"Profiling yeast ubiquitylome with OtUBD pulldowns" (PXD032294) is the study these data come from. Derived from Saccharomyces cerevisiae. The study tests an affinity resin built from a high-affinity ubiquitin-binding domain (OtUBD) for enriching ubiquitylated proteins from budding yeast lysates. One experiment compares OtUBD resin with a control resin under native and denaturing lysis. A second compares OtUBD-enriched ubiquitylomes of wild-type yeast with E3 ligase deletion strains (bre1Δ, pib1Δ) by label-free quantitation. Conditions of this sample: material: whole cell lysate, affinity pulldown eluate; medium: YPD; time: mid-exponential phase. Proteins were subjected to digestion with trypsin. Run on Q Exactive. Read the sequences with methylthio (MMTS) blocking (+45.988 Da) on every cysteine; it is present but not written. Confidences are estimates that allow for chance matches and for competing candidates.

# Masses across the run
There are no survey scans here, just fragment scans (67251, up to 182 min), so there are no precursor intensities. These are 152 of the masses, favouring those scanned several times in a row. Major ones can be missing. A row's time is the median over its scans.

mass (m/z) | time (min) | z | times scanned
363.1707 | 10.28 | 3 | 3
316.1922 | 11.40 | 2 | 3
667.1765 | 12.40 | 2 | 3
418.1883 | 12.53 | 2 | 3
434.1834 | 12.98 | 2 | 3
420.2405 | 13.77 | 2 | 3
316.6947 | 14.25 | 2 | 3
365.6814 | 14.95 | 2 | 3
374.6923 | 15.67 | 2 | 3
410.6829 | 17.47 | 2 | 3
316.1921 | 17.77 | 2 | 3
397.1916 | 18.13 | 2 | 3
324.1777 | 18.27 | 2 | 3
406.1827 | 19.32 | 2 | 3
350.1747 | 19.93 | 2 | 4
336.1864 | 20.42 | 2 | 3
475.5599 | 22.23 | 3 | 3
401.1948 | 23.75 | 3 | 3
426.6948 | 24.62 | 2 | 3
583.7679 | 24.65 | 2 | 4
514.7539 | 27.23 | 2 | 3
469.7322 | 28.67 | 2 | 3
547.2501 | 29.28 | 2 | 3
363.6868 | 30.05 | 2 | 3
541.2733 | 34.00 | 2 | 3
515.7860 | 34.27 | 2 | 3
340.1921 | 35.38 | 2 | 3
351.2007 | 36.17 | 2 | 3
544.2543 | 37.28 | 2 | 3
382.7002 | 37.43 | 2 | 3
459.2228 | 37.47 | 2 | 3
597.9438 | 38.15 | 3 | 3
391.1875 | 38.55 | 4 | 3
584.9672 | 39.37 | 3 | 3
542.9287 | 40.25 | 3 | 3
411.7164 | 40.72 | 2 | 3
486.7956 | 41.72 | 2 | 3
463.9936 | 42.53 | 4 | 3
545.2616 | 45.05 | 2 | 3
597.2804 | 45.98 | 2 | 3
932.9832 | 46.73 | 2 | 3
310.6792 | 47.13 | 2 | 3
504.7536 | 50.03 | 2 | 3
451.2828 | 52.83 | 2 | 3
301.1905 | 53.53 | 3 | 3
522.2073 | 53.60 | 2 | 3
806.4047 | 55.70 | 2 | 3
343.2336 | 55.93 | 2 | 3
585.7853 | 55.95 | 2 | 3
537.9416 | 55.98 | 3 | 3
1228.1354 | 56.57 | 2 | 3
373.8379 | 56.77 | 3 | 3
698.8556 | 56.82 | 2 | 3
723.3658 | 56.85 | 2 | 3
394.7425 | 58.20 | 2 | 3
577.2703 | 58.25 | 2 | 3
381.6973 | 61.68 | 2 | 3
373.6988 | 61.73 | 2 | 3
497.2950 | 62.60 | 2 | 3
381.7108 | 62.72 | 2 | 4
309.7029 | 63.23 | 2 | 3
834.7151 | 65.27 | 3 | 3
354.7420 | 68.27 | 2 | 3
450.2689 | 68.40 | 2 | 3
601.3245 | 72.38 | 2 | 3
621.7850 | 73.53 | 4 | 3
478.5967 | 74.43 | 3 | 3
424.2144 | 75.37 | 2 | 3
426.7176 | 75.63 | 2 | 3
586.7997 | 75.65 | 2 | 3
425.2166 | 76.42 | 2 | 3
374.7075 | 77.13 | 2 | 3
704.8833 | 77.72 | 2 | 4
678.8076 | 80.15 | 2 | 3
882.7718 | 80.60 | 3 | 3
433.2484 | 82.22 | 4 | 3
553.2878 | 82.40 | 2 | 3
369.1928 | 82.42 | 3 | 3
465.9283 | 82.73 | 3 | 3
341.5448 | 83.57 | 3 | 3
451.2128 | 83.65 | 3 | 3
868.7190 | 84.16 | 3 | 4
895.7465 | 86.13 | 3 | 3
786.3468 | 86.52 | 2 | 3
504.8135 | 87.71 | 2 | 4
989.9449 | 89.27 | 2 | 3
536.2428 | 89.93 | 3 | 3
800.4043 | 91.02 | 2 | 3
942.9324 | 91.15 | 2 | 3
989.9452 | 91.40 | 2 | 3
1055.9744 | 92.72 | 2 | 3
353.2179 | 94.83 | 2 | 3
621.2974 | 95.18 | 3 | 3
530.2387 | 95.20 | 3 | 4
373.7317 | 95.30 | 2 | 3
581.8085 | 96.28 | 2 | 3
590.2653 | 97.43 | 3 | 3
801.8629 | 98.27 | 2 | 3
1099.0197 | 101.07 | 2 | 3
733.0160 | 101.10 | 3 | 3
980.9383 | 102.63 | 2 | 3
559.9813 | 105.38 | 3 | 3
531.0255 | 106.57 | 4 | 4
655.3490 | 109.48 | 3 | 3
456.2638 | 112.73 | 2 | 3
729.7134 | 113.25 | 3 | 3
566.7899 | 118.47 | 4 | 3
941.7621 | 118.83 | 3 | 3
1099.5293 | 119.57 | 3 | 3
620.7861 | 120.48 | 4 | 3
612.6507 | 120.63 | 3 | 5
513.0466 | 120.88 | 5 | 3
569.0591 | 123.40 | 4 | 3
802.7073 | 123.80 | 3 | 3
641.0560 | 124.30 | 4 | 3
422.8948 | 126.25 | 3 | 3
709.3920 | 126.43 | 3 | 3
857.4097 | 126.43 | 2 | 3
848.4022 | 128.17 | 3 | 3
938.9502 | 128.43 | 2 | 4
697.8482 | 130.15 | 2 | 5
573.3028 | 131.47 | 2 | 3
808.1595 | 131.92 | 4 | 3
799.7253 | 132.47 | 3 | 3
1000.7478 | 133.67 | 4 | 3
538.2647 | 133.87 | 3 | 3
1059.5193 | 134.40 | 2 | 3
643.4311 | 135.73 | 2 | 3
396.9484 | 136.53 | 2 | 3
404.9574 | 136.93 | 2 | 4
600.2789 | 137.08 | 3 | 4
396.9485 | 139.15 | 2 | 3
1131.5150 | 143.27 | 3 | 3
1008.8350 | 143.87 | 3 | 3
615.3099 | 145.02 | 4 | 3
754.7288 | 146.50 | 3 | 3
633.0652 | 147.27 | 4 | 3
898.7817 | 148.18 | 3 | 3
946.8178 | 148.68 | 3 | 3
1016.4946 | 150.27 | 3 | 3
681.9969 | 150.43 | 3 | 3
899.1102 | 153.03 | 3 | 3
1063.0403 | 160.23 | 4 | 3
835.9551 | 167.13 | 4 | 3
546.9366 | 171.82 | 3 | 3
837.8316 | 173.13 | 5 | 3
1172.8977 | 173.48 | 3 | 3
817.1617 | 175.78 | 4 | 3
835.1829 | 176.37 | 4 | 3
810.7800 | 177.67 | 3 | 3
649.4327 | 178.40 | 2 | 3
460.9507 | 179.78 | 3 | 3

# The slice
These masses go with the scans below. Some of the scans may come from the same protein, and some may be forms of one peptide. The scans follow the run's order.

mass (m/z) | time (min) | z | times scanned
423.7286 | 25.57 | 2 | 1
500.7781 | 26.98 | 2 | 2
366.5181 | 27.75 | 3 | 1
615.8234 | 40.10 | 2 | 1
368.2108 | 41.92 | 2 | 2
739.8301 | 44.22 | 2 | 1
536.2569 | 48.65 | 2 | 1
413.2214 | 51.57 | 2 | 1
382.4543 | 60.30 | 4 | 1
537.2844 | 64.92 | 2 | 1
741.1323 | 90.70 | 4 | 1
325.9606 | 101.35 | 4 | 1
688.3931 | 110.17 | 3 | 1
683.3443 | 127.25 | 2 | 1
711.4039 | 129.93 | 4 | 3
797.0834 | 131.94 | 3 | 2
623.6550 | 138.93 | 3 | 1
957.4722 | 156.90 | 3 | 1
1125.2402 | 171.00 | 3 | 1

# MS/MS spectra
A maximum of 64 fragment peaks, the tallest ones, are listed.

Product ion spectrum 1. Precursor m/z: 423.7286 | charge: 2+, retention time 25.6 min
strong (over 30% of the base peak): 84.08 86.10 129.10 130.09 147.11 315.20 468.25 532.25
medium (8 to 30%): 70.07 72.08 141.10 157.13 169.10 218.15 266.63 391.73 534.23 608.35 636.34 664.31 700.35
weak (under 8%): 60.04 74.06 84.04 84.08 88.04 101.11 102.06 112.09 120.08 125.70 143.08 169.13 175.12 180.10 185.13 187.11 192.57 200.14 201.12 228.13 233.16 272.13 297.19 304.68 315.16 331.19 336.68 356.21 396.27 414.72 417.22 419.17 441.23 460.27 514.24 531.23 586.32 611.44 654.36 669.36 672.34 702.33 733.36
Proposed sequence: IM(+15.99)RDPAK (prob. 0.99)
Source protein: Small ribosomal subunit protein uS3 (RPS3, P05750)
What each peak is:
m/z 70.07: imm P
m/z 84.08: imm K-NH3
m/z 86.10: imm L/I
m/z 88.04: imm D
m/z 101.11: imm K
m/z 112.09: imm R-NH3
m/z 129.10: y1-H2O
m/z 130.09: y1-NH3
m/z 141.10: int PA-CO
m/z 147.11: y1
m/z 169.10: int PA
m/z 200.14: y2-H2O
m/z 201.12: y2-NH3
m/z 218.15: y2
m/z 266.63: b4^2
m/z 272.13: int RD
m/z 297.19: y3-H2O
m/z 315.16: b5^2
m/z 315.20: y3
m/z 391.73: prec-CH4SO^2
m/z 414.72: prec-H2O^2
m/z 417.22: b3
m/z 419.17: int M(+15.99)RD
m/z 468.25: b4-CH4SO
m/z 514.24: b4-H2O
m/z 532.25: b4
m/z 586.32: y5
m/z 636.34: b6-CH4SO
m/z 672.34: a6
m/z 700.35: b6
m/z 733.36: y6

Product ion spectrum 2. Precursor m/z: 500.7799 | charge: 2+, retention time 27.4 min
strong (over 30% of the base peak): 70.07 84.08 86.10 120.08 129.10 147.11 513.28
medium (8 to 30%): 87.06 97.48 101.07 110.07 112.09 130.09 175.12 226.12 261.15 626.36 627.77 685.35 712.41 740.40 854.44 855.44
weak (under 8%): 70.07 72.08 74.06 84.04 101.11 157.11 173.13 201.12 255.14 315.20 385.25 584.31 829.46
Proposed sequence: RINELNNK (prob. 0.98)
Source protein: Guanine nucleotide-binding protein subunit gamma (STE18, P18852)
What each peak is:
m/z 84.04: imm E-H2O
m/z 84.08: imm K-NH3
m/z 86.10: imm L/I
m/z 87.06: imm N
m/z 101.11: imm K
m/z 112.09: imm R-NH3
m/z 129.10: y1-H2O
m/z 130.09: y1-NH3
m/z 147.11: y1
m/z 261.15: y2
m/z 513.28: b4
m/z 626.36: b5
m/z 740.40: b6
m/z 854.44: b7

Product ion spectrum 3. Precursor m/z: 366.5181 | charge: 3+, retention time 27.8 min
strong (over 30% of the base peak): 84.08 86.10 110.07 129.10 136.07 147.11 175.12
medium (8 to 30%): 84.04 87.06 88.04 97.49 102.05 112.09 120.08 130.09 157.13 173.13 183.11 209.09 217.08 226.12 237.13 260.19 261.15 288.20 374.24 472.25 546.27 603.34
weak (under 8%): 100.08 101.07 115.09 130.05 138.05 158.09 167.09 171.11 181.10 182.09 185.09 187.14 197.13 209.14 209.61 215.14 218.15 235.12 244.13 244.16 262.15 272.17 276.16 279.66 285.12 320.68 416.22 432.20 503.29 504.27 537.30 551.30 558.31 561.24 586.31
Proposed sequence: M(+15.99)RQEYINK (prob. 0.85)
Source protein: Probable kynurenine--oxoglutarate transaminase BNA3 (BNA3, P47039)
What each peak is:
m/z 84.04: imm E-H2O
m/z 84.08: imm K-NH3
m/z 86.10: imm L/I
m/z 87.06: imm N
m/z 101.07: imm Q
m/z 102.05: imm E
m/z 112.09: imm R-NH3
m/z 129.10: y1-H2O
m/z 130.09: y1-NH3
m/z 136.07: imm Y
m/z 147.11: y1
m/z 244.13: y2-NH3
m/z 261.15: y2
m/z 374.24: y3
m/z 432.20: b3
m/z 537.30: y4
m/z 561.24: b4

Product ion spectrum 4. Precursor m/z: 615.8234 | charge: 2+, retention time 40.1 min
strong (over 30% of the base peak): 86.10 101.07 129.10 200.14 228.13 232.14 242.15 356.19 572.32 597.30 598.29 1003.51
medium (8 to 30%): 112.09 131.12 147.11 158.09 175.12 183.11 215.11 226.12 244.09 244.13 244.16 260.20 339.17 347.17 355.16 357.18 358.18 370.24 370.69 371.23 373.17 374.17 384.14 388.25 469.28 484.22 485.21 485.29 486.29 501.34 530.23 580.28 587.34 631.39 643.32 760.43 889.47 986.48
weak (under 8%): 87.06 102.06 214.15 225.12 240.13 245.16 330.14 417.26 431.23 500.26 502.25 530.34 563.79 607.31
Proposed sequence: NLNEETLNKR (prob. 0.99)
Source protein: Exocyst complex component SEC10 (SEC10, Q06245)
What each peak is:
m/z 86.10: imm L/I
m/z 87.06: a1
m/z 102.06: imm E
m/z 112.09: imm R-NH3
m/z 158.09: y1-NH3
m/z 175.12: y1
m/z 200.14: a2
m/z 228.13: b2
m/z 417.26: y3
m/z 530.34: y4
m/z 607.31: prec-NH3^2
m/z 631.39: y5
m/z 760.43: y6
m/z 889.47: y7
m/z 986.48: y8-NH3
m/z 1003.51: y8

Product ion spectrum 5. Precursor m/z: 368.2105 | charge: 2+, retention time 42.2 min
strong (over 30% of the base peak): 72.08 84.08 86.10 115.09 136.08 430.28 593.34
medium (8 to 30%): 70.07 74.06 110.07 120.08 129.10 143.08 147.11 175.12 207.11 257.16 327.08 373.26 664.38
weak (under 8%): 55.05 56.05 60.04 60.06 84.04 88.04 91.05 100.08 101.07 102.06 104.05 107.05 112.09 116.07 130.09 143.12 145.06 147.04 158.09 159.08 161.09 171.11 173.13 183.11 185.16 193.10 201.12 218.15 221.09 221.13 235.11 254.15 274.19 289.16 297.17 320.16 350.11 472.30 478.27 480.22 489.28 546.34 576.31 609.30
Proposed sequence: AAYGVVR (prob. 0.99)
Source protein: Small ribosomal subunit protein uS3 (RPS3, P05750)
What each peak is:
m/z 72.08: imm V
m/z 112.09: imm R-NH3
m/z 115.09: a2
m/z 136.08: imm Y
m/z 143.08: b2
m/z 158.09: y1-NH3
m/z 175.12: y1
m/z 193.10: int YG-CO
m/z 207.11: int AY-CO
m/z 221.09: int YG
m/z 235.11: int AY
m/z 257.16: y2-NH3
m/z 274.19: y2
m/z 297.17: y5^2
m/z 320.16: int YGV
m/z 373.26: y3
m/z 430.28: y4
m/z 576.31: y5-NH3
m/z 593.34: y5
m/z 664.38: y6

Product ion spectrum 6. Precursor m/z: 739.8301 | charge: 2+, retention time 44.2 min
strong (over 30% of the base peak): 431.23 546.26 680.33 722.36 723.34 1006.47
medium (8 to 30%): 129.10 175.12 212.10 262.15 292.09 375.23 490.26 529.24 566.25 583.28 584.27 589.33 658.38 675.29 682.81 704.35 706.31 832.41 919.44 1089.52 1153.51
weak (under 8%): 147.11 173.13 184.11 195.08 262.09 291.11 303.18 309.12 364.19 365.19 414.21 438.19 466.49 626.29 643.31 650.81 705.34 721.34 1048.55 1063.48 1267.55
Proposed sequence: NPNM(+15.99)SSQDVDLSR (prob. 0.99)
Source protein: Carrier protein YMC2, mitochondrial (YMC2, P38087)
What each peak is:
m/z 175.12: y1
m/z 184.11: a2
m/z 195.08: b2-NH3
m/z 212.10: b2
m/z 262.15: y2
m/z 309.12: b3-NH3
m/z 375.23: y3
m/z 490.26: y4
m/z 589.33: y5
m/z 650.81: y12-CH4SO^2
m/z 682.81: y12^2
m/z 704.35: y6
m/z 832.41: y7
m/z 919.44: y8
m/z 1006.47: y9
m/z 1153.51: y10
m/z 1267.55: y11

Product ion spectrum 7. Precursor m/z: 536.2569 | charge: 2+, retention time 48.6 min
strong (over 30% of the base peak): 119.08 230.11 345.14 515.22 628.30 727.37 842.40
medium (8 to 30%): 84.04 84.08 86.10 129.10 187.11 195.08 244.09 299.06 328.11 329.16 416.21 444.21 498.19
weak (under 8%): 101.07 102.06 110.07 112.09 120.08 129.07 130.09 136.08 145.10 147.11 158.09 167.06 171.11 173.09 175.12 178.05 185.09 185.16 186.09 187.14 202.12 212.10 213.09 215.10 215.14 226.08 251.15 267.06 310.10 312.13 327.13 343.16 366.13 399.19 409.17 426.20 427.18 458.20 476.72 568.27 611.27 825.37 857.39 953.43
Proposed sequence: TQDVLGEN(-17.03)GR (prob. 0.70)
Source protein: Small ribosomal subunit protein uS3 (RPS3, P05750), if the peptide is right
What each peak is:
m/z 84.04: imm E-H2O
m/z 86.10: imm L/I
m/z 101.07: imm Q
m/z 102.06: imm E
m/z 112.09: imm R-NH3
m/z 158.09: y1-NH3
m/z 171.11: int LG
m/z 175.12: y1
m/z 187.11: int DV-CO
m/z 202.12: a2
m/z 212.10: b2-H2O
m/z 213.09: b2-NH3
m/z 215.10: int DV
m/z 230.11: b2
m/z 244.09: int QD
m/z 312.13: y3-NH3
m/z 327.13: b3-H2O
m/z 328.11: b3-NH3
m/z 329.16: y3
m/z 343.16: int QDV
m/z 345.14: b3
m/z 416.21: a4
m/z 426.20: b4-H2O
m/z 427.18: b4-NH3
m/z 444.21: b4
m/z 458.20: y4
m/z 476.72: y9-H2O^2
m/z 498.19: y5-NH3
m/z 515.22: y5
m/z 611.27: y6-NH3
m/z 628.30: y6
m/z 727.37: y7
m/z 825.37: y8-NH3
m/z 842.40: y8
m/z 953.43: y9-NH3

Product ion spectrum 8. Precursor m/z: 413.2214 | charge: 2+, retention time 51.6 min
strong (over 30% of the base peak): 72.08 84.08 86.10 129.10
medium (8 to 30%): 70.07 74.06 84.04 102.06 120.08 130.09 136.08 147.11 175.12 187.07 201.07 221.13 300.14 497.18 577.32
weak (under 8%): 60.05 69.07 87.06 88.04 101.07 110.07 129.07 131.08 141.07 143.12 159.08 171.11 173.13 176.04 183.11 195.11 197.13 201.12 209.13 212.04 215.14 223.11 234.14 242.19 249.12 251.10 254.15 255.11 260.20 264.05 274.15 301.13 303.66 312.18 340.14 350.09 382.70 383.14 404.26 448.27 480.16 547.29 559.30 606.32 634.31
Proposed sequence: TFESTLK (prob. 0.95)
Source protein: Exocyst complex component SEC10 (SEC10, Q06245)
What each peak is:
m/z 60.05: imm S
m/z 74.06: a1
m/z 84.04: imm E-H2O
m/z 84.08: imm K-NH3
m/z 86.10: imm L/I
m/z 102.06: imm E
m/z 120.08: imm F
m/z 129.10: y1-H2O
m/z 130.09: y1-NH3
m/z 147.11: y1
m/z 221.13: a2
m/z 242.19: y2-H2O
m/z 249.12: b2
m/z 260.20: y2
m/z 448.27: y4
m/z 559.30: y5-H2O
m/z 577.32: y5

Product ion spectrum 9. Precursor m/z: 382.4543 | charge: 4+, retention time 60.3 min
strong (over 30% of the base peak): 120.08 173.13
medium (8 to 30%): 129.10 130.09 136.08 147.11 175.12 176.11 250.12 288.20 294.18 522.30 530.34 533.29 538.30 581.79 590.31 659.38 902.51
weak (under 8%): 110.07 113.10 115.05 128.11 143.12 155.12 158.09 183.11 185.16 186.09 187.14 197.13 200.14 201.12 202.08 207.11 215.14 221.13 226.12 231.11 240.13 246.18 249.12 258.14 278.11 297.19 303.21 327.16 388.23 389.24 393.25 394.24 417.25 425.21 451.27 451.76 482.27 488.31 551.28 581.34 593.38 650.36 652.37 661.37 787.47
Proposed sequence: FTVNYDKEINKR (prob. 0.99)
Source protein: Exocyst complex component SEC10 (SEC10, Q06245)
What each peak is:
m/z 120.08: imm F
m/z 136.08: imm Y
m/z 158.09: y1-NH3
m/z 173.13: int TV-CO
m/z 175.12: y1
m/z 183.11: int TV-H2O
m/z 201.12: int TV
m/z 221.13: a2
m/z 231.11: b2-H2O
m/z 240.13: int KE-H2O
m/z 249.12: b2
m/z 250.12: int NY-CO
m/z 258.14: int KE
m/z 278.11: int NY
m/z 303.21: y2
m/z 394.24: y6^2
m/z 417.25: y3
m/z 451.76: y7^2
m/z 530.34: y4
m/z 533.29: y8^2
m/z 581.79: y9-NH3^2
m/z 590.31: y9^2
m/z 659.38: y5
m/z 787.47: y6
m/z 902.51: y7

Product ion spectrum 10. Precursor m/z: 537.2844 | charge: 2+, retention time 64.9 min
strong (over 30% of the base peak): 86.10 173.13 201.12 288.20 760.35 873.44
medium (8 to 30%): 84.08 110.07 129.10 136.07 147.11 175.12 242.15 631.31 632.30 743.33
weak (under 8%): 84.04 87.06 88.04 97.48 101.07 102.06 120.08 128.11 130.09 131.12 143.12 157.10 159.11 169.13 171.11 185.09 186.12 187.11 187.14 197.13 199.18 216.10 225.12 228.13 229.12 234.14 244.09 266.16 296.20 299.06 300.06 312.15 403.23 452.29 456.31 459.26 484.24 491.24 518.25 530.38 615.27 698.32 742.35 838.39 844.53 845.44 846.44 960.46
Proposed sequence: SIIQNDDLR (prob. 0.99)
Source protein: Carrier protein YMC2, mitochondrial (YMC2, P38087)
What each peak is:
m/z 84.04: imm Q-NH3
m/z 86.10: imm L/I
m/z 87.06: imm N
m/z 88.04: imm D
m/z 101.07: imm Q
m/z 173.13: a2
m/z 175.12: y1
m/z 201.12: b2
m/z 229.12: int DL
m/z 242.15: int IQ
m/z 288.20: y2
m/z 296.20: b3-H2O
m/z 403.23: y3
m/z 518.25: y4
m/z 615.27: y5-NH3
m/z 632.30: y5
m/z 742.35: y6-H2O
m/z 743.33: y6-NH3
m/z 760.35: y6
m/z 873.44: y7

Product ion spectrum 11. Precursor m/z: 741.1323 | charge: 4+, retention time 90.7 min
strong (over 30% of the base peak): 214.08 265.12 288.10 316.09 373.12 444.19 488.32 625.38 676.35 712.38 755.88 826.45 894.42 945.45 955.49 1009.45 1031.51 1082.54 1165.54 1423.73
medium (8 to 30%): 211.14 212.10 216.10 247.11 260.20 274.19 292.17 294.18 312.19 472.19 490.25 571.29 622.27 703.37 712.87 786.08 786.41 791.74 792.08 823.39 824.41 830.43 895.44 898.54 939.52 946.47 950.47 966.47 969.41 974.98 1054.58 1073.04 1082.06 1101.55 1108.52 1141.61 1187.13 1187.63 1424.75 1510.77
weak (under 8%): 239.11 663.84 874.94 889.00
Proposed sequence: EYKPAPLTLAETHSPNASVENSHTIVR (prob. 0.99)
Source protein: Protein SST2 (SST2, P11972)
What each peak is:
m/z 265.12: a2
m/z 274.19: y2
m/z 294.18: int PLT-H2O
m/z 312.19: int PLT
m/z 488.32: y4
m/z 571.29: b5-H2O
m/z 625.38: y5
m/z 663.84: y12^2
m/z 703.37: y13-H2O^2
m/z 712.38: y13^2
m/z 755.88: y14^2
m/z 791.74: y22^3
m/z 824.41: y15^2
m/z 826.45: y7
m/z 874.94: y16^2
m/z 955.49: y8
m/z 966.47: y18-NH3^2
m/z 974.98: y18^2
m/z 1031.51: y19^2
m/z 1054.58: y9
m/z 1073.04: y20-H2O^2
m/z 1082.06: y20^2
m/z 1141.61: y10
m/z 1187.13: y22^2
m/z 1187.63: y22^2 M+1
m/z 1423.73: y13
m/z 1510.77: y14

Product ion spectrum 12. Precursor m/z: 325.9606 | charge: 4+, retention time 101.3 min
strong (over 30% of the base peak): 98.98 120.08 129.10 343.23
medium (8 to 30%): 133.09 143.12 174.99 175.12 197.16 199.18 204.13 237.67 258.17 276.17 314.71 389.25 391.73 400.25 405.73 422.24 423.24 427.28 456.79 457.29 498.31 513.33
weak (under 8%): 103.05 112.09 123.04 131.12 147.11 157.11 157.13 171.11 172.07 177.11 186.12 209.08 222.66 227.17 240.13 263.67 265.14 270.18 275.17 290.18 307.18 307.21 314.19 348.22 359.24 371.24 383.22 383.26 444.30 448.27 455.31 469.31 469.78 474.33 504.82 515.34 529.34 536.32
Proposed sequence: FKLLNGLAIRR (prob. 0.99)
Source protein: Small ribosomal subunit protein uS3 (RPS3, P05750)
What each peak is:
m/z 112.09: imm R-NH3
m/z 120.08: imm F
m/z 143.12: int GL-CO
m/z 157.11: y1-H2O
m/z 171.11: int GL
m/z 172.07: int NG
m/z 175.12: y1
m/z 186.12: b3-H2O^2
m/z 199.18: int LL-CO
m/z 222.66: y3^2
m/z 227.17: int LL
m/z 258.17: y4^2
m/z 276.17: b2
m/z 314.19: y2-NH3
m/z 314.71: y5^2
m/z 343.23: y6^2
m/z 371.24: b3-H2O
m/z 389.25: b3
m/z 391.73: y7-NH3^2
m/z 400.25: y7^2
m/z 427.28: y3-NH3
m/z 444.30: y3
m/z 448.27: y8-NH3^2
m/z 456.79: y8^2
m/z 457.29: y8^2 M+1
m/z 469.31: int KLLN
m/z 498.31: y4-NH3
m/z 504.82: y9-NH3^2
m/z 513.33: y9^2
m/z 515.34: y4

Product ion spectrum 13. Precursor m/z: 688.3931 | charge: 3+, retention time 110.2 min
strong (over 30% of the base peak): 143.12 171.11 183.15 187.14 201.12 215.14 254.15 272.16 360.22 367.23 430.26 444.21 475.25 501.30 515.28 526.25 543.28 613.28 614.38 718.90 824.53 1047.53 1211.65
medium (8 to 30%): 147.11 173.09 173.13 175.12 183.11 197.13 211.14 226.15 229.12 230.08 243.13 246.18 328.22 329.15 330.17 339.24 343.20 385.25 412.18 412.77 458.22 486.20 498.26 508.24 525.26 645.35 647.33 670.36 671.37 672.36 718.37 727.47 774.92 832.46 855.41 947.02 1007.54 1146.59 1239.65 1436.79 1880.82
Proposed sequence: AVTIIEPKEEEPILAPSVK (prob. 0.99)
Source protein: Small ribosomal subunit protein uS3 (RPS3, P05750)
What each peak is:
m/z 143.12: a2
m/z 147.11: y1
m/z 171.11: b2
m/z 173.13: int VT-CO
m/z 183.11: int VT-H2O
m/z 183.15: int PI-CO
m/z 187.14: int TI-CO
m/z 197.13: int TI-H2O
m/z 201.12: int VT
m/z 211.14: int PI
m/z 215.14: int TI
m/z 226.15: int PK
m/z 243.13: int IE
m/z 246.18: y2
m/z 254.15: b3-H2O
m/z 272.16: b3
m/z 328.22: int TII
m/z 367.23: b4-H2O
m/z 385.25: b4
m/z 412.77: y8^2
m/z 430.26: y4
m/z 501.30: y5
m/z 613.28: int PKEEE
m/z 614.38: y6
m/z 718.90: y13^2
m/z 727.47: y7
m/z 774.92: y14-NH3^2
m/z 824.53: y8
m/z 947.02: y17^2
m/z 1211.65: y11
m/z 1239.65: b11
m/z 1436.79: y13

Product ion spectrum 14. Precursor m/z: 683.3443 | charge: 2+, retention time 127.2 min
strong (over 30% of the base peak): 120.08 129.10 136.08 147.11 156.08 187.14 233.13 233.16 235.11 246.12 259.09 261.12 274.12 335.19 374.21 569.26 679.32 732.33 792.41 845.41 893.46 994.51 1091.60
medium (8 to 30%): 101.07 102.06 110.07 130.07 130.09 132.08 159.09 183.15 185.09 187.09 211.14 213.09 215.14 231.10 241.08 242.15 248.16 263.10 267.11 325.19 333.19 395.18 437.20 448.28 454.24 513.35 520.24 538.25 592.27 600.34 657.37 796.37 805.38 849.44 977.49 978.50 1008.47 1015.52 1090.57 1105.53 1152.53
Proposed sequence: EELTTLGNICVK (prob. 0.99)
Source protein: Probable kynurenine--oxoglutarate transaminase BNA3 (BNA3, P47039)
What each peak is:
m/z 102.06: a1
m/z 129.10: y1-H2O
m/z 130.09: y1-NH3
m/z 147.11: y1
m/z 231.10: a2
m/z 241.08: b2-H2O
m/z 259.09: b2
m/z 395.18: y3
m/z 679.32: y6
m/z 792.41: y7
m/z 893.46: y8
m/z 994.51: y9

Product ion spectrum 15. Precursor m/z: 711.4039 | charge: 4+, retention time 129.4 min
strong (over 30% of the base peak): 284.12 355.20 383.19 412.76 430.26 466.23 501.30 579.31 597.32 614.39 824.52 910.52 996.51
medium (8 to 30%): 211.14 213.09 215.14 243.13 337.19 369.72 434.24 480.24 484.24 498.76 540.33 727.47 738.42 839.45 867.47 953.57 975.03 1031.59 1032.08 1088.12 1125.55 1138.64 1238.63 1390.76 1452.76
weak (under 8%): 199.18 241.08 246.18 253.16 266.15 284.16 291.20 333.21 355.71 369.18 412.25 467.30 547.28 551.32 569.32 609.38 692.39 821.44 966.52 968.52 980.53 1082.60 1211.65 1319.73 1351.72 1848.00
Relative to scan 13, the neutral mass is about 779.43 Da heavier. Recurring here: scan 13's y2, y4, y5, y6, y7, y8, y8^2 and y11.
Proposed sequence: TGPKALPDAVTIIEPKEEEPILAPSVK (prob. 0.90)
Source protein: Small ribosomal subunit protein uS3 (RPS3, P05750)
What each peak is:
m/z 246.18: y2
m/z 284.12: int PDA
m/z 333.21: y3
m/z 337.19: int EPK-H2O
m/z 355.20: int EPK
m/z 383.19: int PDAV
m/z 412.25: y4-H2O
m/z 412.76: y8^2
m/z 430.26: y4
m/z 484.24: int EPKE
m/z 501.30: y5
m/z 551.32: b6-NH3
m/z 597.32: y11-H2O^2
m/z 614.39: y6
m/z 727.47: y7
m/z 824.52: y8
m/z 953.57: y9
m/z 1032.08: y19^2
m/z 1082.60: y10
m/z 1211.65: y11

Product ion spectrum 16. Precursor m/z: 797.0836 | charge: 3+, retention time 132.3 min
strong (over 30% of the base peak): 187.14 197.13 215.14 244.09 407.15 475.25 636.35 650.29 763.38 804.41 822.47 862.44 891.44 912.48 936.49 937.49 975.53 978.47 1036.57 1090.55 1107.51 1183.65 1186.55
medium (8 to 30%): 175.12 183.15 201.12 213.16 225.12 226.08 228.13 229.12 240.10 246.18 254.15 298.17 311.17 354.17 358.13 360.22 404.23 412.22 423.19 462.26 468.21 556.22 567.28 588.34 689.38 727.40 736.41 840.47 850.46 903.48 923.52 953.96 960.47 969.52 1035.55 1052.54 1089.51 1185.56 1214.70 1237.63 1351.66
Proposed sequence: not identified

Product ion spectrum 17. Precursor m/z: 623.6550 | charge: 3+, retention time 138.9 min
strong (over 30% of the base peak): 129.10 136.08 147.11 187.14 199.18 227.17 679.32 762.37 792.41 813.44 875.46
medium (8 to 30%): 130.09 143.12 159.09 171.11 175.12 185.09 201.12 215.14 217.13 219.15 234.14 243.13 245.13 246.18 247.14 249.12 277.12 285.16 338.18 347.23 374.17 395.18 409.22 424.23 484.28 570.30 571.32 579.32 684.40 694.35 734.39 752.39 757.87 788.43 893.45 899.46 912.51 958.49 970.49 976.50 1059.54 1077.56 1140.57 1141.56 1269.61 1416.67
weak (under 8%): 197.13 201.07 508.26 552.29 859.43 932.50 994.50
Relative to scan 14, the neutral mass is about 503.27 Da heavier. Shared peaks include scan 14's y1, y3, y6, y7, y8 and y9. Shifted by that mass: scan 14's b2 to 762.37 (b6 here).
Proposed sequence: VFTREELTTLGNICVK (prob. 0.90)
Source protein: Probable kynurenine--oxoglutarate transaminase BNA3 (BNA3, P47039)
What each peak is:
m/z 129.10: y1-H2O
m/z 130.09: y1-NH3
m/z 147.11: y1
m/z 219.15: a2
m/z 246.18: y2
m/z 247.14: b2
m/z 285.16: int LGN
m/z 395.18: y3
m/z 508.26: y4
m/z 679.32: y6
m/z 752.39: y13-H2O^2
m/z 762.37: b6
m/z 792.41: y7
m/z 875.46: b7
m/z 893.45: y8
m/z 958.49: b8-H2O
m/z 976.50: b8
m/z 994.50: y9
m/z 1059.54: b9-H2O
m/z 1077.56: b9

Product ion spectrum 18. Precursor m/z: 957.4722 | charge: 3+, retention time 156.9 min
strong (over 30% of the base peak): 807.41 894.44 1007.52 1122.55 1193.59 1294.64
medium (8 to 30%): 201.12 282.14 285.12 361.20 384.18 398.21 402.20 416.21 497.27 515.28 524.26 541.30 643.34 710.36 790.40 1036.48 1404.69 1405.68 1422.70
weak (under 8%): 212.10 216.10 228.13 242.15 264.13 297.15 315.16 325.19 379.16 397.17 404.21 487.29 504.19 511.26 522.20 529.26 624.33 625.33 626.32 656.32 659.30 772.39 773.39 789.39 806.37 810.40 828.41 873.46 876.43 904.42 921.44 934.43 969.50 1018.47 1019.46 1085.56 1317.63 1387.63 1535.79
Proposed sequence: ISNTVQFMDPTTLQTADLSPSVYWR (prob. 0.99)
Source protein: 60S ribosomal export protein NMD3 (NMD3, P38861)
What each peak is:
m/z 201.12: b2
m/z 216.10: int NT
m/z 228.13: int VQ
m/z 242.15: int LQ
m/z 297.15: b3-H2O
m/z 315.16: b3
m/z 361.20: y2
m/z 398.21: b4-H2O
m/z 402.20: int SNTV
m/z 404.21: y6^2
m/z 416.21: b4
m/z 487.29: a5
m/z 497.27: b5-H2O
m/z 515.28: b5
m/z 522.20: int QFMD
m/z 524.26: y3
m/z 541.30: int PTTLQ
m/z 625.33: b6-H2O
m/z 626.32: b6-NH3
m/z 643.34: b6
m/z 710.36: y5
m/z 772.39: b7-H2O
m/z 773.39: b7-NH3
m/z 790.40: b7
m/z 807.41: y6
m/z 810.40: y14-NH3^2
m/z 876.43: y7-H2O
m/z 894.44: y7
m/z 904.42: b8-NH3
m/z 921.44: b8
m/z 1007.52: y8
m/z 1018.47: b9-H2O
m/z 1019.46: b9-NH3
m/z 1036.48: b9
m/z 1122.55: y9
m/z 1193.59: y10
m/z 1294.64: y11
m/z 1404.69: y12-H2O
m/z 1405.68: y12-NH3
m/z 1422.70: y12
m/z 1535.79: y13

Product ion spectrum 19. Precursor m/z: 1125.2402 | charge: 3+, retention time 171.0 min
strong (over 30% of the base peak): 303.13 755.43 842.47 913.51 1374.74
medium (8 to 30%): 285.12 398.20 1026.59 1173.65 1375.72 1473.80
Proposed sequence: SNTLPLSQYYVCGLTGGVVNSFLASPIEQIR isolated at M+1 (prob. 0.90)
Source protein: Carrier protein YMC2, mitochondrial (YMC2, P38087)
What each peak is:
m/z 285.12: b3-H2O
m/z 303.13: b3
m/z 398.20: b4-H2O
m/z 755.43: y6
m/z 842.47: y7
m/z 913.51: y8
m/z 1026.59: y9
m/z 1173.65: y10
m/z 1374.74: y12
m/z 1473.80: y13

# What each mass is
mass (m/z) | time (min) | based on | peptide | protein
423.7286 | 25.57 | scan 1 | IM(+15.99)RDPAK | RPS3
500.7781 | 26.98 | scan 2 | RINELNNK | STE18
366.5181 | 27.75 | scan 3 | M(+15.99)RQEYINK | BNA3
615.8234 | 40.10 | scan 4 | NLNEETLNKR | SEC10
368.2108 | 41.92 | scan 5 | AAYGVVR | RPS3
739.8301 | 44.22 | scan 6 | NPNM(+15.99)SSQDVDLSR | YMC2
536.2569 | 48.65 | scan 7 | TQDVLGEN(-17.03)GR (uncertain) | RPS3, if the peptide is right
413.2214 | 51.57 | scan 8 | TFESTLK | SEC10
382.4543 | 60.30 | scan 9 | FTVNYDKEINKR | SEC10
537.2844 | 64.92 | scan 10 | SIIQNDDLR | YMC2
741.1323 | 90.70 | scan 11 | EYKPAPLTLAETHSPNASVENSHTIVR | SST2
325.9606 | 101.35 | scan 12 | FKLLNGLAIRR | RPS3
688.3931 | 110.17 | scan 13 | AVTIIEPKEEEPILAPSVK | RPS3
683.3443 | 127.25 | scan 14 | EELTTLGNICVK | BNA3
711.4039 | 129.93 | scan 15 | TGPKALPDAVTIIEPKEEEPILAPSVK | RPS3
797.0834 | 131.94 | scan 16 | unknown | -
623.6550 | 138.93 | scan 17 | VFTREELTTLGNICVK | BNA3
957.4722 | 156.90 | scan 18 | ISNTVQFMDPTTLQTADLSPSVYWR | NMD3
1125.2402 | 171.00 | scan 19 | SNTLPLSQYYVCGLTGGVVNSFLASPIEQIR isolated at M+1 | YMC2

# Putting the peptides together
- Scans 1, 5, 12, 13 and 15: 5 peptides of Small ribosomal subunit protein uS3 (RPS3, P05750). These scans cover residues 107-124, 188-194 and 197-223 of its 240 residues. Scan 7 may belong here too.
- Scans 3, 14 and 17: 3 peptides of Probable kynurenine--oxoglutarate transaminase BNA3 (BNA3, P47039). These scans cover residues 214-229 and 329-336 of its 444 residues.
- Scans 4, 8 and 9: 3 peptides of Exocyst complex component SEC10 (SEC10, Q06245). These scans cover residues 76-82, 86-95 and 454-465 of its 871 residues.
- Scans 6, 10 and 19: 3 peptides of Carrier protein YMC2, mitochondrial (YMC2, P38087). These scans cover residues 124-167 and 265-273 of its 329 residues.